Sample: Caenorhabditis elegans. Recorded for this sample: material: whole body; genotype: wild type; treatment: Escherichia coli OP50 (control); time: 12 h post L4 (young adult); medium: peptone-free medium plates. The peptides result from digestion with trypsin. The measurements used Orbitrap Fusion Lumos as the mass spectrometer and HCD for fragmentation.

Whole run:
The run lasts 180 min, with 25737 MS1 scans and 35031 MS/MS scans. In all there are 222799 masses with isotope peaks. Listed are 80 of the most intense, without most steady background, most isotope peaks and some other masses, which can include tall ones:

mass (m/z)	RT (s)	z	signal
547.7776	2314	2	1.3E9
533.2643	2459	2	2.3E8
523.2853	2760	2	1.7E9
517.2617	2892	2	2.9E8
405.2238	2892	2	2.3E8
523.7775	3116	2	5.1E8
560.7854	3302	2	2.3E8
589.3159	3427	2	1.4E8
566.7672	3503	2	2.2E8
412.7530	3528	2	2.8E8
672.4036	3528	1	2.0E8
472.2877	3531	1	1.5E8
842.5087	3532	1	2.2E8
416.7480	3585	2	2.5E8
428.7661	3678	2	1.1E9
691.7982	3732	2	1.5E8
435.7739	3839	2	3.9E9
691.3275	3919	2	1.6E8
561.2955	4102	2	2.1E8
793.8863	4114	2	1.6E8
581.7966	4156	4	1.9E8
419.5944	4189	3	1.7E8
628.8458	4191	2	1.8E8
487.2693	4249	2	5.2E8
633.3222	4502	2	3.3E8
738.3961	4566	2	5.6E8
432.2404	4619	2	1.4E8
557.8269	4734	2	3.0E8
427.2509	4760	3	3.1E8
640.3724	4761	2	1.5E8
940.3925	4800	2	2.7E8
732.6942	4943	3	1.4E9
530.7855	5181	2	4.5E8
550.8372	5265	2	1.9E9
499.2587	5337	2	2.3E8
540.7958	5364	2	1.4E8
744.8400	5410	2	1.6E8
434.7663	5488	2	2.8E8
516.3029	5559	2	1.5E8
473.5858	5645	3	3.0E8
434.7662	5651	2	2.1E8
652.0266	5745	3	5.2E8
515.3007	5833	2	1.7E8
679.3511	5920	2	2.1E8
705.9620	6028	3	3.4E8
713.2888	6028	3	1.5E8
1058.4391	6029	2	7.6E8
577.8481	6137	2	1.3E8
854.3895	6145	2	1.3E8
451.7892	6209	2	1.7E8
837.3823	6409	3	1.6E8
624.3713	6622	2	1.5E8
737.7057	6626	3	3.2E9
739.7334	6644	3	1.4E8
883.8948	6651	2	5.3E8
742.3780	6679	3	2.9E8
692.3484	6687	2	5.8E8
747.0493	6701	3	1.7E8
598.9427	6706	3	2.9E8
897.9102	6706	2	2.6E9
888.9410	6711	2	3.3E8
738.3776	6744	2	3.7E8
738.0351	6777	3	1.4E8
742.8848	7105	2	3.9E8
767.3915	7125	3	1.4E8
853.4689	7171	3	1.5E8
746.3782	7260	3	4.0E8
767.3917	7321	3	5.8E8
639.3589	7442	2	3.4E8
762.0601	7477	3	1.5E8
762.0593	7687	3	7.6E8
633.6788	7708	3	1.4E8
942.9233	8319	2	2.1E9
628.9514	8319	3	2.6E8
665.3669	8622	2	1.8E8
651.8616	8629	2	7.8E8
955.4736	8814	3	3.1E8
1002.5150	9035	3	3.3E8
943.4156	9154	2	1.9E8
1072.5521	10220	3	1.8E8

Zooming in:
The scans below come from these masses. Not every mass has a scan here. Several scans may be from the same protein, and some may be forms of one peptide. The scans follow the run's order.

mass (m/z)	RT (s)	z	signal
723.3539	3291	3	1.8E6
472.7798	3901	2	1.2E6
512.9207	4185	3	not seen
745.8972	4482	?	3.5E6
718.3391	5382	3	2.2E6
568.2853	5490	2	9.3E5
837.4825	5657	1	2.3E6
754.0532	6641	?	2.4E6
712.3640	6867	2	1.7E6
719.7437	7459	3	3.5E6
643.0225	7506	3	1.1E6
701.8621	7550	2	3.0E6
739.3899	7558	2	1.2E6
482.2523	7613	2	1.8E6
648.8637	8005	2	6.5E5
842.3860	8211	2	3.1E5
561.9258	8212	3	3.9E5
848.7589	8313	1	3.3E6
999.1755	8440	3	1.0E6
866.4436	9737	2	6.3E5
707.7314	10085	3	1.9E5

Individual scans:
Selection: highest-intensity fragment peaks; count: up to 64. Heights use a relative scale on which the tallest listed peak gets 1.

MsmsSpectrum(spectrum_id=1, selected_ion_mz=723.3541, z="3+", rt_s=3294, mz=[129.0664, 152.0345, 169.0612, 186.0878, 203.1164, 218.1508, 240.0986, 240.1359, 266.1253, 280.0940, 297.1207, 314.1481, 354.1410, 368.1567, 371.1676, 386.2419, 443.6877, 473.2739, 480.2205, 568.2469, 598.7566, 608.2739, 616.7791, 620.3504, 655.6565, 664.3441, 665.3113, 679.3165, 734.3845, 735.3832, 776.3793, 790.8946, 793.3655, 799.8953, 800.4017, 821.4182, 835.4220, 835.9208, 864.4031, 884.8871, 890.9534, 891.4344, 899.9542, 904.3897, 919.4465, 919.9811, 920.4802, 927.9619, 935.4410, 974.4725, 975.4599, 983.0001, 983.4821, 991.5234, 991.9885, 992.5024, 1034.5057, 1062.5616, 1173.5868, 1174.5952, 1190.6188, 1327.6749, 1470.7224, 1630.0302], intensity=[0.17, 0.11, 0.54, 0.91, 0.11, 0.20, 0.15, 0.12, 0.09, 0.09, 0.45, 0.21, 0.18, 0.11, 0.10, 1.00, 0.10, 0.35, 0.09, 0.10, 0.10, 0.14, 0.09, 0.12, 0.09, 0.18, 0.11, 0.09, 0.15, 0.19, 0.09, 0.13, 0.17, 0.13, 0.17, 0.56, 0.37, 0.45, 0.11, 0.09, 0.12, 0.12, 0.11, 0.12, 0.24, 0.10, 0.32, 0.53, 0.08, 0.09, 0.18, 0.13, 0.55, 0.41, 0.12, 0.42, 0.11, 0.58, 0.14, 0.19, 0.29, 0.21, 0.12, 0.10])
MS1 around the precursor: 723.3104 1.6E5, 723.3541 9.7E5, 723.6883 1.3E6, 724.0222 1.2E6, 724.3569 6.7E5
Possible peptides:
  GQQGQAEAAHQAAVSNFSPAAK | 99%
Protein: SXP/RAL-2 family protein Ani s 5-like cation-binding domain-containing protein (srlf-1, Q17698)
Annotation: 386.2419 = y4 | 186.0878 = b2 | 1062.5616 = y11 | 821.4182 = y8 | 983.4821 = y20-NH3 2+ | 169.0612 = b2-NH3 | 927.9619 = y19 2+ | 297.1207 = b3-NH3 | 835.9208 = y17 2+ M+1 | 991.5234 = y10 | 835.4220 = y17 2+ | 473.2739 = y5 | 920.4802 = y9 | 1190.6188 = y12 | 919.4465 = y19-NH3 2+ | 314.1481 = b3 | 1327.6749 = y13 | 218.1508 = y2 | 1174.5952 = y12-NH3 M+1 | 735.3832 = y15 2+ | 664.3441 = y13 2+ | 354.1410 = b4-NH3 | 800.4017 = y16 2+ M+1 | 734.3845 = y7 | 1173.5868 = y12-NH3 | 790.8946 = y16-H2O 2+ | 799.8953 = y16 2+ | 240.1359 = int(PAA) | 991.9885 = y20 2+ | 371.1676 = b4 | 266.1253 = int(HQ)

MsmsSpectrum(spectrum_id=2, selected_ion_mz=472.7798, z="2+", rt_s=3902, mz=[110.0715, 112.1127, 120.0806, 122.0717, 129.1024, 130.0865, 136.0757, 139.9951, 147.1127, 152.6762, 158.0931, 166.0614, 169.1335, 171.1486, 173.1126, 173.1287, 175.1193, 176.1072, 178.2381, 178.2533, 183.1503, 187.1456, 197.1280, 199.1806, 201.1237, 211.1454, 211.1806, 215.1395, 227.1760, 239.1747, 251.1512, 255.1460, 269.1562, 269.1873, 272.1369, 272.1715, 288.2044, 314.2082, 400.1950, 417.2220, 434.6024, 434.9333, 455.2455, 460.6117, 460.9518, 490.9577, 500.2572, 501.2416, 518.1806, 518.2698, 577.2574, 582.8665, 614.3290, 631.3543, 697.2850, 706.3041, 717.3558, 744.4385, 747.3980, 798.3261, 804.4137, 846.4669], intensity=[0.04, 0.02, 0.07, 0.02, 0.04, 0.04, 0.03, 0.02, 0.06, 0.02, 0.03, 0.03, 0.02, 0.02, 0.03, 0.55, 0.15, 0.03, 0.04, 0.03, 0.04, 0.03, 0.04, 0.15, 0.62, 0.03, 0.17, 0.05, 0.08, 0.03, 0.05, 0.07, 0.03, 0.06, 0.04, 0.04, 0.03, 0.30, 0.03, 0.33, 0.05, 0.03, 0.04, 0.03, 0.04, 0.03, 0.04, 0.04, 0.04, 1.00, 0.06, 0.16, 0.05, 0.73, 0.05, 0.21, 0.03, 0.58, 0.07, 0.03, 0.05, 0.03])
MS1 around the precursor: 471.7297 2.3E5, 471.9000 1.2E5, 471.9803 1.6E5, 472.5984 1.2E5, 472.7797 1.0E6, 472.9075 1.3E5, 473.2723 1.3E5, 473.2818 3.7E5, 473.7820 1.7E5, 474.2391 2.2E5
Possible peptides:
  SLLITGANR | 98%
Protein: DeHydrogenases, Short chain (CELE_F20G2.2, Q93545)
Annotation: 518.2698 = y5 | 631.3543 = y6 | 201.1237 = b2 | 744.4385 = y7 | 173.1287 = a2 | 417.2220 = y4 | 314.2082 = b3 | 175.1193 = y1 | 199.1806 = int(LL-CO) | 227.1760 = int(LL) | 614.3290 = y6-NH3 | 215.1395 = int(IT) | 500.2572 = y5-H2O | 197.1280 = int(IT-H2O) | 501.2416 = y5-NH3 | 272.1369 = y2-NH3 | 400.1950 = y4-NH3 | 158.0931 = y1-NH3 | 187.1456 = int(IT-CO)

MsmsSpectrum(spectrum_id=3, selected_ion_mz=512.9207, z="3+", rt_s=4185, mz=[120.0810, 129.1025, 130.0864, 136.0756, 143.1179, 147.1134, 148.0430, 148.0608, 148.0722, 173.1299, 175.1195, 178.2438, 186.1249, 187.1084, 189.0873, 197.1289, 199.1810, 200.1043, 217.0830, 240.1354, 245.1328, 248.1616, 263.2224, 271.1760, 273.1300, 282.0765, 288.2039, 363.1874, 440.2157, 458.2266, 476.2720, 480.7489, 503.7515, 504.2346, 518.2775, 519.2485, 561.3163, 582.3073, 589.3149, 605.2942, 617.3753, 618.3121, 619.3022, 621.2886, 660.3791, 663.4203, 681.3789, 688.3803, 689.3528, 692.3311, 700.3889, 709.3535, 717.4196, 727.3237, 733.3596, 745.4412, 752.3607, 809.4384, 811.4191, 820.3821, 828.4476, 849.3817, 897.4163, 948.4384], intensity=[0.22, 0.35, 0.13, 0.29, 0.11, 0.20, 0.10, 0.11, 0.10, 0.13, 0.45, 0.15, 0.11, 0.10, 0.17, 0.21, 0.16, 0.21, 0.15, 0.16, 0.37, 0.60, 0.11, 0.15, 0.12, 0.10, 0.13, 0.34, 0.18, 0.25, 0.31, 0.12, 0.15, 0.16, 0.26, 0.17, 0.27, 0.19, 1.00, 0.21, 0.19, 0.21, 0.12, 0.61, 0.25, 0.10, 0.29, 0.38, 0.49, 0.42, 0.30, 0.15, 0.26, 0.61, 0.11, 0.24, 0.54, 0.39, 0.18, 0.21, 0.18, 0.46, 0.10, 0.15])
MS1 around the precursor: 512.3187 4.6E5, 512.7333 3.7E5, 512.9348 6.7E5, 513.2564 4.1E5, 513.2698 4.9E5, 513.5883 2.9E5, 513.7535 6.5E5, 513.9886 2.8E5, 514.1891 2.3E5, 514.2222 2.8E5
Possible peptides:
  RDVFAVC[Carbamidomethyl]AVNEEK | 99%
Protein: Tudor domain-containing protein (ekl-1, Q19731)
Annotation: 589.3149 = b5 | 689.3528 = y6 | 849.3817 = y7 | 688.3803 = b6 | 129.1025 = y1-H2O | 561.3163 = a5 | 518.2775 = b4 | 120.0810 = imm F | 618.3121 = y5 | 147.1134 = y1 | 519.2485 = y4 | 948.4384 = y8 | 130.0864 = y1-NH3
Likely co-fragmented peptide: KAEEYAQQLIDTK, charge 3, m/z 512.94; its peaks: 248.1616 = y2 | 363.1874 = y3 | 458.2266 = b4 | 476.2720 = y4 | 621.2886 = b5 | 692.3311 = b6 | 717.4196 = y6 | 820.3821 = b7

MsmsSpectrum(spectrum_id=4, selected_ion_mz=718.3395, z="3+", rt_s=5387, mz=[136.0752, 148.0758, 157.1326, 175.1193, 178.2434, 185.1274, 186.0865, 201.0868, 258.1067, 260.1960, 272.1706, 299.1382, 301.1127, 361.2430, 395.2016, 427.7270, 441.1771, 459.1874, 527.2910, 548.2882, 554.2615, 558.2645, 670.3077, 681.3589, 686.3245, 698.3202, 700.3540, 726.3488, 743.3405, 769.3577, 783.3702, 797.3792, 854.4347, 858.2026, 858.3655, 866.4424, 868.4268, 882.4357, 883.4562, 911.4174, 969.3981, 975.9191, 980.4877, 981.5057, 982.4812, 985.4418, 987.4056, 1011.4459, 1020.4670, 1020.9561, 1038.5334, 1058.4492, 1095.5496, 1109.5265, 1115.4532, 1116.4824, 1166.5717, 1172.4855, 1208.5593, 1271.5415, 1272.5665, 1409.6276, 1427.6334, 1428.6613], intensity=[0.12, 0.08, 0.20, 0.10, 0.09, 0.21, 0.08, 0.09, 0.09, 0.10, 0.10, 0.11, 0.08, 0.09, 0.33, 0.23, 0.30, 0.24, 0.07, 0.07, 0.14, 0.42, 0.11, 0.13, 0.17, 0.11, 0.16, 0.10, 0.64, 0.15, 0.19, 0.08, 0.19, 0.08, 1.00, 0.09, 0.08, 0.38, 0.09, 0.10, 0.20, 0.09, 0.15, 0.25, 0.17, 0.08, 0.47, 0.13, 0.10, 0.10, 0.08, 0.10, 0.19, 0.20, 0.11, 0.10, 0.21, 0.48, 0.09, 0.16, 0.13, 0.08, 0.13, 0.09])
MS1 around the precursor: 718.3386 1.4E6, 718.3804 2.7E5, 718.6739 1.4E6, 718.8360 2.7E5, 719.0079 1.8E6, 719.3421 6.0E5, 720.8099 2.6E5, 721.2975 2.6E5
Possible peptides: none found

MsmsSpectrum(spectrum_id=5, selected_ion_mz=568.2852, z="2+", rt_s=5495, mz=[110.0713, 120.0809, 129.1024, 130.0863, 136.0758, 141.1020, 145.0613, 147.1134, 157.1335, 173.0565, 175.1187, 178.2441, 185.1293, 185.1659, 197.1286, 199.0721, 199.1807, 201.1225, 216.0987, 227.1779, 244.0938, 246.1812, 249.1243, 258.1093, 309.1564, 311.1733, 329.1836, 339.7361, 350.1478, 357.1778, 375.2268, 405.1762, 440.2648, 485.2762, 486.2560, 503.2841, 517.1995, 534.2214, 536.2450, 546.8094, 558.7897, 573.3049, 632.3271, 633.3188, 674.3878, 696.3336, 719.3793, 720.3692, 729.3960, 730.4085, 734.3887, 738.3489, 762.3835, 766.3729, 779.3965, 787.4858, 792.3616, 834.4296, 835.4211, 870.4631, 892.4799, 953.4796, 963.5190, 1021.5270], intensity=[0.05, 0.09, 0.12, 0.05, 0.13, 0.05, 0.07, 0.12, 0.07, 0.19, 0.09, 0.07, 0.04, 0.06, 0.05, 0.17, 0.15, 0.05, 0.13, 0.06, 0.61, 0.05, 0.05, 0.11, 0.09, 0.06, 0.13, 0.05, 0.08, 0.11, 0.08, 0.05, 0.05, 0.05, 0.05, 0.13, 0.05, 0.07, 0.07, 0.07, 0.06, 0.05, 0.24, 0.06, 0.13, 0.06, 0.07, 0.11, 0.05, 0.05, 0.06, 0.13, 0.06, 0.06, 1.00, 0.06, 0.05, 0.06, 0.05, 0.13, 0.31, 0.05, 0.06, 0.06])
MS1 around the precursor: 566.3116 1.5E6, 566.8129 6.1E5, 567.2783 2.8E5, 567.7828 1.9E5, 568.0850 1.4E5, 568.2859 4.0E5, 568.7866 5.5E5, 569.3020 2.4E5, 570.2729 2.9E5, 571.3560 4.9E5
Possible peptides:
  N[Deamidated]GAIFEQEVK | 95%
Protein: Small-subunit processome Utp12 domain-containing protein (CELE_F13H8.2, Q19433)
Annotation: 779.3965 = y6 | 244.0938 = b3 | 892.4799 = y7 | 632.3271 = y5 | 173.0565 = b2 | 503.2841 = y4 | 216.0987 = a3 | 329.1836 = a4 | 147.1134 = y1 | 129.1024 = y1-H2O | 258.1093 = int(EQ) | 357.1778 = b4 | 120.0809 = imm F | 375.2268 = y3 | 534.2214 = int(FEQE) | 145.0613 = a2 | 157.1335 = int(AI-CO) | 963.5190 = y8 | 246.1812 = y2 | 485.2762 = y4-H2O | 130.0863 = y1-NH3 | 486.2560 = y4-NH3 | 405.1762 = int(FEQ) | 185.1293 = int(AI)

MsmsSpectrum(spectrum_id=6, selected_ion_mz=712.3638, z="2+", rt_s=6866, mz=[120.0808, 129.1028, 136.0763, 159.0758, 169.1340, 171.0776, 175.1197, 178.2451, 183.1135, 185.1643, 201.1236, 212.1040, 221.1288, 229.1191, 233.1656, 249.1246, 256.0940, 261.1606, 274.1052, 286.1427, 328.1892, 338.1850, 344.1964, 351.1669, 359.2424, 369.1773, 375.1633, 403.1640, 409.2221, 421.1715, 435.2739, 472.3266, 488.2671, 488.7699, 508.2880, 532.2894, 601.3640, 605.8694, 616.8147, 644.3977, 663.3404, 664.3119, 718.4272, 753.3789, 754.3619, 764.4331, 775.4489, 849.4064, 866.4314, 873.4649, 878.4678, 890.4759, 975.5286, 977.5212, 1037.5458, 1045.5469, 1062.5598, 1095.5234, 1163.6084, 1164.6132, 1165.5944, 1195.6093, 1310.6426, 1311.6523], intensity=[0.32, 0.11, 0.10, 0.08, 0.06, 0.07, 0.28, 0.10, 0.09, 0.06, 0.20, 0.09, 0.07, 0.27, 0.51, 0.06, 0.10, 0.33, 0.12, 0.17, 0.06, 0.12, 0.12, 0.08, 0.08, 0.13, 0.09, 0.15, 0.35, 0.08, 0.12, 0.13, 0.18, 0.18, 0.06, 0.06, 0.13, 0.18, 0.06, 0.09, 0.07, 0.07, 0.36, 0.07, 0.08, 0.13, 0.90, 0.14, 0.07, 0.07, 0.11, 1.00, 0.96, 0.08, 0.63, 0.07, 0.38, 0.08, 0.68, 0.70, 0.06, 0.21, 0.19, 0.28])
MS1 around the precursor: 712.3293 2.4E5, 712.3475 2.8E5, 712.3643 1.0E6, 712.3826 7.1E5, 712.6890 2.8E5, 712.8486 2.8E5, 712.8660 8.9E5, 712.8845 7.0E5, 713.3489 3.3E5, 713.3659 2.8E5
Possible peptides:
  IDGTFN[Deamidated]GPLVAYR | 99%
Protein: DeHydrogenases, Short chain (CELE_F20G2.2, Q93545)
Annotation: 890.4759 = y8 | 775.4489 = y7 | 1037.5458 = y9 | 718.4272 = y6 | 409.2221 = y3 | 120.0808 = imm F | 1311.6523 = y12 M+1 | 175.1197 = y1 | 229.1191 = b2 | 1195.6093 = y11 | 201.1236 = a2 | 1310.6426 = y12 | 286.1427 = b3 | 369.1773 = b4-H2O | 338.1850 = y2 | 274.1052 = int(DGT) | 256.0940 = int(DGT-H2O) | 136.0763 = imm Y | 421.1715 = int(DGTF) | 159.0758 = int(GT) | 221.1288 = int(TF-CO) | 508.2880 = y4 | 249.1246 = int(TF)

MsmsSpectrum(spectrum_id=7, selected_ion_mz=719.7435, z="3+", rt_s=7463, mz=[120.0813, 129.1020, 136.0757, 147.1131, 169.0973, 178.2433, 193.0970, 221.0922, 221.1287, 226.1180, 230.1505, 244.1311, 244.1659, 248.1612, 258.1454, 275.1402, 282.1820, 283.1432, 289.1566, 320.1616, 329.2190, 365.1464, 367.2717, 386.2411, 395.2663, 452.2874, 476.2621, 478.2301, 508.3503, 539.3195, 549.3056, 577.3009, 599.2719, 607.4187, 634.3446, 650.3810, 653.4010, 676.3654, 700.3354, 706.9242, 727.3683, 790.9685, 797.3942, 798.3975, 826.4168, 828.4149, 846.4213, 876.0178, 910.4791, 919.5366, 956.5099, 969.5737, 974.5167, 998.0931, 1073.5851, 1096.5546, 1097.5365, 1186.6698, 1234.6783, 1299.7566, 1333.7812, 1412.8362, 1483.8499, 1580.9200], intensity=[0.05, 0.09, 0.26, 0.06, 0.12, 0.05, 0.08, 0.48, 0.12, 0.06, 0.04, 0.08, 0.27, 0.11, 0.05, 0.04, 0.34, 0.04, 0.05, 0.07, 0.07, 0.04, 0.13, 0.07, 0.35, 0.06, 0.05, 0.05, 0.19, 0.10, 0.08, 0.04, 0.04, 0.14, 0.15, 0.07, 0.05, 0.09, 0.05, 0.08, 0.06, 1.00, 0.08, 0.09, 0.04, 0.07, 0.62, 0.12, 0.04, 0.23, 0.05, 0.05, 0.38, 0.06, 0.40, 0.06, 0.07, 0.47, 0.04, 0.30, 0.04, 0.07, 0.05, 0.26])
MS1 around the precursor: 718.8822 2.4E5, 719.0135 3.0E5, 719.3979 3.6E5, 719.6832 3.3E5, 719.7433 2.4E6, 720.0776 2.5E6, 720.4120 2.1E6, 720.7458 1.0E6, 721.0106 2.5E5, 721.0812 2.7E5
Possible peptides:
  YGVSGIPALIIVKPDGTEVTK | 99%
Protein: protein-disulfide reductase (C32D5.8, Q65ZJ7)
Annotation: 846.4213 = y8 | 221.0922 = b2 | 1186.6698 = y11 | 1073.5851 = y10 | 974.5167 = y9 | 395.2663 = int(IPAL) | 282.1820 = int(IPA) | 1299.7566 = y12 | 136.0757 = imm Y | 1580.9200 = b16 | 919.5366 = y18 2+ | 508.3503 = int(PALII) | 634.3446 = y6 | 607.4187 = int(PALIIV) | 876.0178 = y17 2+ | 169.0973 = int(PA) | 248.1612 = y2 | 129.1020 = y1-H2O | 549.3056 = a6 | 244.1311 = int(GVS) | 193.0970 = a2 | 706.9242 = y13 2+ | 1412.8362 = y13 | 828.4149 = y8-H2O | 320.1616 = b3 | 329.2190 = y3-H2O | 650.3810 = y12 2+ | 226.1180 = int(GVS-H2O) | 147.1131 = y1 | 956.5099 = y9-H2O | 258.1454 = int(SGI) | 599.2719 = int(PDGTEV) | 230.1505 = y2-H2O | 577.3009 = b6

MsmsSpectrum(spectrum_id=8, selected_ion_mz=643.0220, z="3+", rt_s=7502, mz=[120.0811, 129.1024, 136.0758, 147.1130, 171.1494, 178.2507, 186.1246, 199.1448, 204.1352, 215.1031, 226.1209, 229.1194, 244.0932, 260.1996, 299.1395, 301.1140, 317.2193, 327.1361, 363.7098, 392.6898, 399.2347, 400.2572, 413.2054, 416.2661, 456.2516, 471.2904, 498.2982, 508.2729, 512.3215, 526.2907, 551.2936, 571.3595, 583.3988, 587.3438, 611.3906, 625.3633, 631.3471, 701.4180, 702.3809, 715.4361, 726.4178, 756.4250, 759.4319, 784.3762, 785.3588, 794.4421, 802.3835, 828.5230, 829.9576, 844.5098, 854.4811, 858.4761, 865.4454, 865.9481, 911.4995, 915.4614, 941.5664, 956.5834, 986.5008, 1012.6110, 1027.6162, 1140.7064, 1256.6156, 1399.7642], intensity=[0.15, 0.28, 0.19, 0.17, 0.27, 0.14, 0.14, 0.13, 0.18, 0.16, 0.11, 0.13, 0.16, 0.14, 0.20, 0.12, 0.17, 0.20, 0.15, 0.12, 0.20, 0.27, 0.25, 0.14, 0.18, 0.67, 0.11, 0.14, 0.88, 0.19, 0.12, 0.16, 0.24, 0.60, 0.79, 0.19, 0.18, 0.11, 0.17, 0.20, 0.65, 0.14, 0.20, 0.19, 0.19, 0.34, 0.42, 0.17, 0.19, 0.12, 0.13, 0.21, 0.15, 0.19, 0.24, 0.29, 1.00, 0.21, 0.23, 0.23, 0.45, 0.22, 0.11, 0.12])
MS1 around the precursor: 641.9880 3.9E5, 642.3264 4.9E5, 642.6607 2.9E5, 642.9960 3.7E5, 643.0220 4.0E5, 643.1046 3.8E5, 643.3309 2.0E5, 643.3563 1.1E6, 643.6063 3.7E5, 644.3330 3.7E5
Possible peptides: unidentified
Several fragments fit a peptide of similar m/z: REILVDQGAADNFLAQLKPETLK, charge 4, m/z 643.11; its peaks: 147.1130 = y1 | 399.2347 = b3 | 512.3215 = b4 | 587.3438 = y5 | 611.3906 = b5 | 715.4361 = y6 | 726.4178 = b6 | 828.5230 = y7 | 911.4995 = b8 | 956.5834 = y8 | 1027.6162 = y9 | 1140.7064 = y10

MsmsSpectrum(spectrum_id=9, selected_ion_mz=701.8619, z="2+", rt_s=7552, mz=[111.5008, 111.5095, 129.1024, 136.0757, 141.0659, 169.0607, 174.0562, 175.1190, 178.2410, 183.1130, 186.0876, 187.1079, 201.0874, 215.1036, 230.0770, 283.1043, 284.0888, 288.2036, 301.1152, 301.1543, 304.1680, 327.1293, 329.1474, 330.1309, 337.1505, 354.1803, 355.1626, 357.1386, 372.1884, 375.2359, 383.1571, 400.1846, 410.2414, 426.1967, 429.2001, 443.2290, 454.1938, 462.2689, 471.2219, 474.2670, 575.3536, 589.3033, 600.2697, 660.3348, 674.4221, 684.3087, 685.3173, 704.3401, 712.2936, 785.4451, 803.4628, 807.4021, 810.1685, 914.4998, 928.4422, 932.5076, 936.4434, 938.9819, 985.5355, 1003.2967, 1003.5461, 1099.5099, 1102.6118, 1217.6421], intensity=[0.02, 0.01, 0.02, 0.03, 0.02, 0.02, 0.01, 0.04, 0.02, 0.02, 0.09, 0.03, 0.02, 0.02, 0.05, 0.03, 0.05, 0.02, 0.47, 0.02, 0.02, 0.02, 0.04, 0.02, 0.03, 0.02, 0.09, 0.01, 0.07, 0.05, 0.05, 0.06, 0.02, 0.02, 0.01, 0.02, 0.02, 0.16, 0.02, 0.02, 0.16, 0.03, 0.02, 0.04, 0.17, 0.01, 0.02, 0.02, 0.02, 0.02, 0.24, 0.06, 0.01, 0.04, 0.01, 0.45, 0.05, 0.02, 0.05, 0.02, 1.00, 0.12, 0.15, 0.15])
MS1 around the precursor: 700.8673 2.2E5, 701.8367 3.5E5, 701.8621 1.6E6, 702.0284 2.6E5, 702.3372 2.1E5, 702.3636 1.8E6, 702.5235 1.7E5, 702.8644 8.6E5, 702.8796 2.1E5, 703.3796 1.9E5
Possible peptides:
  ANDVAEEVLSSIR | 99%
Protein: ABC-type antigen peptide transporter (haf-9, O44897)
Annotation: 1003.5461 = y9 | 301.1152 = b3 | 932.5076 = y8 | 803.4628 = y7 | 674.4221 = y6 | 575.3536 = y5 | 462.2689 = y4 | 1217.6421 = y11 | 1102.6118 = y10 | 186.0876 = b2 | 372.1884 = a4 | 400.1846 = b4 | 284.0888 = b3-NH3 | 230.0770 = int(ND) | 375.2359 = y3 | 985.5355 = y9-H2O | 383.1571 = b4-NH3 | 175.1190 = y1 | 329.1474 = int(NDV) | 914.4998 = y8-H2O | 187.1079 = int(DV-CO) | 283.1043 = b3-H2O | 288.2036 = y2 | 169.0607 = b2-NH3 | 471.2219 = b5 | 201.0874 = int(AE) | 215.1036 = int(DV) | 600.2697 = b6 | 330.1309 = int(AEE) | 443.2290 = a5 | 454.1938 = b5-NH3 | 429.2001 = int(VAEE)

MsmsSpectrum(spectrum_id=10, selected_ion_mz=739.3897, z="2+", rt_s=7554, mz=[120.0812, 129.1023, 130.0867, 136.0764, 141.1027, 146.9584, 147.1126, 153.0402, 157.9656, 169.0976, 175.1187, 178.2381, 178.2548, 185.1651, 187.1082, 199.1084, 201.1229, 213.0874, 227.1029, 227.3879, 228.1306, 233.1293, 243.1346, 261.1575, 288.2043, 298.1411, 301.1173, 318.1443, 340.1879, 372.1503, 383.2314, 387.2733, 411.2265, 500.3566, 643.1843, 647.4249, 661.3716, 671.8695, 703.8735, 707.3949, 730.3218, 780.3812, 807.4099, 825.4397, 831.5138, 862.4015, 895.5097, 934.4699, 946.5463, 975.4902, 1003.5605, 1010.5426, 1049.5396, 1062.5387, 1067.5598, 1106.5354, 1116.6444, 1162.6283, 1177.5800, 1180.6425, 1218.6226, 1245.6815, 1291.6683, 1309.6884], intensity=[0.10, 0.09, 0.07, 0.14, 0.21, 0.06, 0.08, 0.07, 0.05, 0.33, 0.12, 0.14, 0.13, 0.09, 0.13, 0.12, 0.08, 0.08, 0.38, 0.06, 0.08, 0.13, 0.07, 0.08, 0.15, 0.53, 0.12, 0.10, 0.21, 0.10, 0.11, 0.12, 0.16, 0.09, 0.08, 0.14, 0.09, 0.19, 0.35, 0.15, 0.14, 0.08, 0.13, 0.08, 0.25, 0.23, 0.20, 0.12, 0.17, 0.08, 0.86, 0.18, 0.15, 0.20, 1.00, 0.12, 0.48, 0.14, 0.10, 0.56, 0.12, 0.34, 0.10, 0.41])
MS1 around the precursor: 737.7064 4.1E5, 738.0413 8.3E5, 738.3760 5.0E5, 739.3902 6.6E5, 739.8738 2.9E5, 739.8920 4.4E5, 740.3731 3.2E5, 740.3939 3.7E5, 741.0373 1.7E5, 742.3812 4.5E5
Possible peptides:
  APELGDTM[Oxidation]FLVLR | 99%
Protein: Long chain fatty acid elongase 2 (elo-2, Q9XVQ9)
Annotation: 1067.5598 = y9 | 1003.5605 = y9-CH4SO | 1180.6425 = y10 | 298.1411 = b3 | 1116.6444 = y10-CH4SO | 1309.6884 = y11 | 227.1029 = int(PE) | 703.8735 = y12 2+ | 1245.6815 = y11-CH4SO | 169.0976 = b2 | 831.5138 = y7-CH4SO | 141.1027 = a2 | 340.1879 = int(PEL) | 895.5097 = y7 | 671.8695 = y12-CH4SO 2+ | 1010.5426 = y8 | 411.2265 = b4 | 1049.5396 = y9-H2O | 288.2043 = y2 | 707.3949 = p-CH4SO 2+ | 647.4249 = y5 | 1162.6283 = y10-H2O | 387.2733 = y3 | 199.1084 = int(PE-CO) | 175.1187 = y1 | 383.2314 = a4 | 1291.6683 = y11-H2O | 120.0812 = imm F | 500.3566 = y4 | 243.1346 = int(EL)

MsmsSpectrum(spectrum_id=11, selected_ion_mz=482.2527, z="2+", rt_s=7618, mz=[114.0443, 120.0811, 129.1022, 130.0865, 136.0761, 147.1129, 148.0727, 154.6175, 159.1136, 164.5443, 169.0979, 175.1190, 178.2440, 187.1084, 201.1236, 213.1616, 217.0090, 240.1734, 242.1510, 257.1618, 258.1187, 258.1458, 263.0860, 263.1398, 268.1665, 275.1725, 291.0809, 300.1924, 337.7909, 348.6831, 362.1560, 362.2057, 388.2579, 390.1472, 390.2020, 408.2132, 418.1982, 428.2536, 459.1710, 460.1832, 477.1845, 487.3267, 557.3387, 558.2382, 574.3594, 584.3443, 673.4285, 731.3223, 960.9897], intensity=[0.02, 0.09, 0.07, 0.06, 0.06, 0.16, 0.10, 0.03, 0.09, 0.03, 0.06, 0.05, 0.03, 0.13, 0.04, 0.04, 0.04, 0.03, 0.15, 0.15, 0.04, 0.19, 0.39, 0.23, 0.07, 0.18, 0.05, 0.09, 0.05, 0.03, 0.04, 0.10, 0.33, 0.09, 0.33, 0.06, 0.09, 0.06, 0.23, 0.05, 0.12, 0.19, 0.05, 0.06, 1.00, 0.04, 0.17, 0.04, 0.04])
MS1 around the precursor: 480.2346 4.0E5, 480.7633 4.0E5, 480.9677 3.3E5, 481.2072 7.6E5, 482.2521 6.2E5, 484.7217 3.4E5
Possible peptides:
  C[Pyro-carbamidomethyl]FVSVIQK | 75%
Protein: DUF19 domain-containing protein (CELE_F53H4.2, Q93778), if the peptide is right
Annotation: 574.3594 = y5 | 263.0860 = a2 | 388.2579 = y3 | 459.1710 = b4-H2O | 258.1458 = y2-NH3 | 487.3267 = y4 | 275.1725 = y2 | 673.4285 = y6 | 147.1129 = y1 | 257.1618 = y2-H2O | 242.1510 = int(IQ) | 187.1084 = int(VS) | 477.1845 = b4 | 300.1924 = int(SVI) | 159.1136 = int(VS-CO) | 120.0811 = imm F | 390.1472 = b3 | 129.1022 = y1-H2O | 558.2382 = b5-H2O | 428.2536 = int(SVIQ) | 169.0979 = int(VS-H2O) | 130.0865 = y1-NH3 | 291.0809 = b2 | 557.3387 = y5-NH3 | 213.1616 = int(VI) | 362.1560 = a3

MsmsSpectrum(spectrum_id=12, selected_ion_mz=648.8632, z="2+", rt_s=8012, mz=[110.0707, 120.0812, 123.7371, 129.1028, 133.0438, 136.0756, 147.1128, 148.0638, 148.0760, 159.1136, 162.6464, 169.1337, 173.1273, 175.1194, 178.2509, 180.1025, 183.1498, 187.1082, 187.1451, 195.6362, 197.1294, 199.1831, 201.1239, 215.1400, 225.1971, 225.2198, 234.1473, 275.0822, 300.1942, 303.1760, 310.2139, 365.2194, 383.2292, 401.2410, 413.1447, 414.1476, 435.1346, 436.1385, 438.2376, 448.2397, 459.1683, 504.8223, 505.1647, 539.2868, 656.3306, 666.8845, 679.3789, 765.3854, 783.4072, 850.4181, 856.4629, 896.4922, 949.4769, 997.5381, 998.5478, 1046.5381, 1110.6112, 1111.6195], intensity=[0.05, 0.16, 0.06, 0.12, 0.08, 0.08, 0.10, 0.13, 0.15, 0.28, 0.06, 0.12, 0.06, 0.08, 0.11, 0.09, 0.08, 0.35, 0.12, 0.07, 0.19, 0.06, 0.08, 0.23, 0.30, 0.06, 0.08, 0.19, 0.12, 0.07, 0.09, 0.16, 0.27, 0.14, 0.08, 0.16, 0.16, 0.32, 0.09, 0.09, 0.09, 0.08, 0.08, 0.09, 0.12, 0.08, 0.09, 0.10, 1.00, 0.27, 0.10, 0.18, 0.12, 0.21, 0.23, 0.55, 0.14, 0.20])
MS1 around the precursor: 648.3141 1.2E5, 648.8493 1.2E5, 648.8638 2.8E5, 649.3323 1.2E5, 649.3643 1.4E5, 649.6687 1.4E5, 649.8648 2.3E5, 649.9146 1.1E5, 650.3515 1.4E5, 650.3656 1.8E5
Possible peptides:
  SVITLPFTGFSK | 99%
Protein: Transmembrane protein 245 (CELE_M01F1.4, Q21453)
Annotation: 783.4072 = y7 | 187.1082 = b2 | 159.1136 = a2 | 383.2292 = b4-H2O | 998.5478 = y9 M+1 | 997.5381 = y9 | 896.4922 = y8 | 120.0812 = imm F | 1110.6112 = y10 | 401.2410 = b4 | 129.1028 = y1-H2O | 300.1942 = b3 | 147.1128 = y1 | 539.2868 = y5 | 438.2376 = y4 | 234.1473 = y2

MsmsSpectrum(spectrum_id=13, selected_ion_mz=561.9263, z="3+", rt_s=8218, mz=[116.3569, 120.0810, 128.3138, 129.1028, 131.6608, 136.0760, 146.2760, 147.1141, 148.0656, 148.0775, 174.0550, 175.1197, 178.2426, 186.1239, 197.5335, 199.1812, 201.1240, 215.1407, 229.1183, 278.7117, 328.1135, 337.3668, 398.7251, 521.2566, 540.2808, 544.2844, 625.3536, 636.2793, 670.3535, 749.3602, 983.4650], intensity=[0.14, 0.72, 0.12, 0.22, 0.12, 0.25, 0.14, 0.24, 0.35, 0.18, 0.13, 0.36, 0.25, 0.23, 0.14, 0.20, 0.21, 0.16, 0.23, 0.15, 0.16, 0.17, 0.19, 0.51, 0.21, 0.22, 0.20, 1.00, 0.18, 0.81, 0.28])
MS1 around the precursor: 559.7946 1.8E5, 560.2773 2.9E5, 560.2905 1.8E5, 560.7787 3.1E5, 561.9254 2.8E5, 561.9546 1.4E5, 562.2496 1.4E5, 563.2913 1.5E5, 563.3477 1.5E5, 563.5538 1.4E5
Possible peptides:
  NVESEAASFLDQMSR | 90%
Protein: Proteasome activator complex subunit 3 (psme-3, Q95PZ7)
Annotation: 636.2793 = y5 | 749.3602 = y6 | 120.0810 = imm F | 521.2566 = y4 | 175.1197 = y1 | 983.4650 = y8 | 229.1183 = int(VE) | 186.1239 = a2 | 201.1240 = int(VE-CO)

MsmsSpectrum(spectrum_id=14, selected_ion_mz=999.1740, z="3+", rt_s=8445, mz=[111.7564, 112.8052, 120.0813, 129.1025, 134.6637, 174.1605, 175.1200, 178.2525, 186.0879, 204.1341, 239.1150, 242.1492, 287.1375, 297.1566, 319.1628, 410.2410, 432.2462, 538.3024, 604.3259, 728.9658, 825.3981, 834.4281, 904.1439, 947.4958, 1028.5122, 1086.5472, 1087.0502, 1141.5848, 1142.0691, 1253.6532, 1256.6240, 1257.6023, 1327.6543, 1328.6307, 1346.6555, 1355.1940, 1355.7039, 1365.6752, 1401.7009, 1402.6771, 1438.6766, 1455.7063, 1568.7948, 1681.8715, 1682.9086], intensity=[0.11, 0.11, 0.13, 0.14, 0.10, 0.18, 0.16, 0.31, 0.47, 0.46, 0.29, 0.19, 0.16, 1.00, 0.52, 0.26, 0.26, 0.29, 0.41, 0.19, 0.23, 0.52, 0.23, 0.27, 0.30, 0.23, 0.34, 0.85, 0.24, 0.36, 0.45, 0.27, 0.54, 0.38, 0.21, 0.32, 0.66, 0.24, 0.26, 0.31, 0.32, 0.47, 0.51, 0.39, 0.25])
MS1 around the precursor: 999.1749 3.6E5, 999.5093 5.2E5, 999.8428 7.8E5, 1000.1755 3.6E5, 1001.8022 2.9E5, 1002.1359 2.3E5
Possible peptides:
  NATPAQLQSFQQLIQAN[Deamidated]GHLTETALDGK | 98%
Protein: SXP/RAL-2 family protein Ani s 5-like cation-binding domain-containing protein (srlf-1, Q17698)
Annotation: 297.1566 = int(PAQ) | 1141.5848 = y11 | 1355.7039 = y25 2+ M+1 | 1327.6543 = y13 | 319.1628 = y3 | 834.4281 = y8 | 1568.7948 = y15 | 186.0879 = b2 | 1455.7063 = y14 | 204.1341 = y2 | 1256.6240 = y12 | 604.3259 = y6 | 1681.8715 = y16 | 1087.0502 = y20 2+ M+1 | 1438.6766 = y14-NH3 | 1355.1940 = y25 2+ | 538.3024 = int(PAQLQ) | 947.4958 = y9 | 432.2462 = y4 | 410.2410 = int(PAQL) | 1142.0691 = y21-NH3 2+ | 1086.5472 = y20 2+ | 242.1492 = int(QL) | 287.1375 = b3 | 129.1025 = y1-H2O | 120.0813 = imm F

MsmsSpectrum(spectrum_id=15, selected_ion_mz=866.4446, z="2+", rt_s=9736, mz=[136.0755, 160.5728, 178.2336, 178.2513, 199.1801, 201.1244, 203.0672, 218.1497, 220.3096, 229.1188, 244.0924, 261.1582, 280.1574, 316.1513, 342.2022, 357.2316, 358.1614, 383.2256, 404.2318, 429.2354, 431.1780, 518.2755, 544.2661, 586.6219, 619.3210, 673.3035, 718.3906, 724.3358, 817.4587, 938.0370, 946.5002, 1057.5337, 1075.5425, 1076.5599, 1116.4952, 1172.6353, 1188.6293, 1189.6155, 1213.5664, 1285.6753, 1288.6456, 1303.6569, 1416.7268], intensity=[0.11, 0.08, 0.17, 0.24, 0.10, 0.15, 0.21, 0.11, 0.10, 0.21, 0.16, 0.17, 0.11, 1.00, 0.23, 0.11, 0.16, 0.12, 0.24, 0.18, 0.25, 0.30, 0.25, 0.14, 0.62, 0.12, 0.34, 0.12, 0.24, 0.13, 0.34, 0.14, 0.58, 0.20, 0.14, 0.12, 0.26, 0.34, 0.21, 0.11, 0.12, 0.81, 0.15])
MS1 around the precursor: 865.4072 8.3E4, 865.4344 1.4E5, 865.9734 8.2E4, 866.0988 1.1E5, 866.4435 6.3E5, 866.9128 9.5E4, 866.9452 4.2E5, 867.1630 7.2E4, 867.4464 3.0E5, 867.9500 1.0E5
Possible peptides:
  SDLIDLEEVVTNWAK | 99%
Protein: LIN-24 (Twenty-four) Like (lntl-1, H2KYP1)
Annotation: 316.1513 = b3 | 1303.6569 = y11 | 619.3210 = y5 | 1075.5425 = y9 | 946.5002 = y8 | 718.3906 = y6 | 518.2755 = y4 | 1188.6293 = y10 | 544.2661 = b5 | 817.4587 = y7 | 404.2318 = y3 | 342.2022 = int(DLI) | 229.1188 = int(DL) | 203.0672 = b2 | 429.2354 = b4 | 358.1614 = int(DLE) | 1416.7268 = y12 | 201.1244 = y2-NH3 | 1057.5337 = y9-H2O | 218.1497 = y2

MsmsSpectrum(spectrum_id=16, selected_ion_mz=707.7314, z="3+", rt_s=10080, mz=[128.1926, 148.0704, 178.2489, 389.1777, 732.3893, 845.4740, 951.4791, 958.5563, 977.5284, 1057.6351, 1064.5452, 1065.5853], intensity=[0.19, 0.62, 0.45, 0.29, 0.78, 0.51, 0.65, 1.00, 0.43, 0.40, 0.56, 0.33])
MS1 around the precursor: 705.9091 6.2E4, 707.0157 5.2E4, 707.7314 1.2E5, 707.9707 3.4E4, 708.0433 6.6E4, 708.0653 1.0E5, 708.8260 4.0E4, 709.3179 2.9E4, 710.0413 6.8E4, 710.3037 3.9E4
Possible peptides:
  VPPGAETVAELVIIEDIVTR | 90%
Protein: LIN-24 (Twenty-four) Like (lntl-1, H2KYP1)
Annotation: 958.5563 = y8 | 732.3893 = y6 | 951.4791 = b10 | 845.4740 = y7 | 1057.6351 = y9

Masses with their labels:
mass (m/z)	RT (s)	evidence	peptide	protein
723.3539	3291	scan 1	GQQGQAEAAHQAAVSNFSPAAK	srlf-1
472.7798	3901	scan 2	SLLITGANR	DeHydrogenases, Short chain (Q93545)
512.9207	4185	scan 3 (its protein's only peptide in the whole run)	RDVFAVC[Carbamidomethyl]AVNEEK	ekl-1 (rests on one peptide)
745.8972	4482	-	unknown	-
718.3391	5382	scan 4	unknown	-
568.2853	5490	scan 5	N[Deamidated]GAIFEQEVK	Small-subunit processome Utp12 domain-containing protein (Q19433)
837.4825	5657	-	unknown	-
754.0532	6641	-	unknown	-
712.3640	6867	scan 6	IDGTFN[Deamidated]GPLVAYR	DeHydrogenases, Short chain (Q93545)
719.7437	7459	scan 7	YGVSGIPALIIVKPDGTEVTK	C32D5.8
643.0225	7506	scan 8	unknown	-
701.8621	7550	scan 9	ANDVAEEVLSSIR	haf-9
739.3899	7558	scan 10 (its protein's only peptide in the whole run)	APELGDTM[Oxidation]FLVLR	elo-2 (rests on one peptide)
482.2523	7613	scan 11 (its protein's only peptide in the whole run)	C[Pyro-carbamidomethyl]FVSVIQK (uncertain)	DUF19 domain-containing protein (Q93778), if the peptide is right (rests on one peptide)
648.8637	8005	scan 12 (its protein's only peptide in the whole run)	SVITLPFTGFSK	Transmembrane protein 245 (Q21453) (rests on one peptide)
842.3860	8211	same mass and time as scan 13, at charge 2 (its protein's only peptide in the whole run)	NVESEAASFLDQMSR	psme-3 (rests on one peptide)
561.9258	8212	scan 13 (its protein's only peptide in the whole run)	NVESEAASFLDQMSR	psme-3 (rests on one peptide)
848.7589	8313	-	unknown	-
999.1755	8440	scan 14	NATPAQLQSFQQLIQAN[Deamidated]GHLTETALDGK	srlf-1
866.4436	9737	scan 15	SDLIDLEEVVTNWAK	lntl-1
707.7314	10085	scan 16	VPPGAETVAELVIIEDIVTR	lntl-1

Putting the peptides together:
- Scans 1 and 14: 2 peptides of SXP/RAL-2 family protein Ani s 5-like cation-binding domain-containing protein (srlf-1, Q17698). These scans cover residues 33-60 and 85-106 of its 151 residues.
- Scans 2 and 6: 2 peptides of DeHydrogenases, Short chain (CELE_F20G2.2, Q93545). These scans cover residues 5-13 and 160-172 of its 249 residues.
- Scans 15 and 16: 2 peptides of LIN-24 (Twenty-four) Like (lntl-1, H2KYP1). These scans cover residues 41-55 and 197-216 of its 302 residues.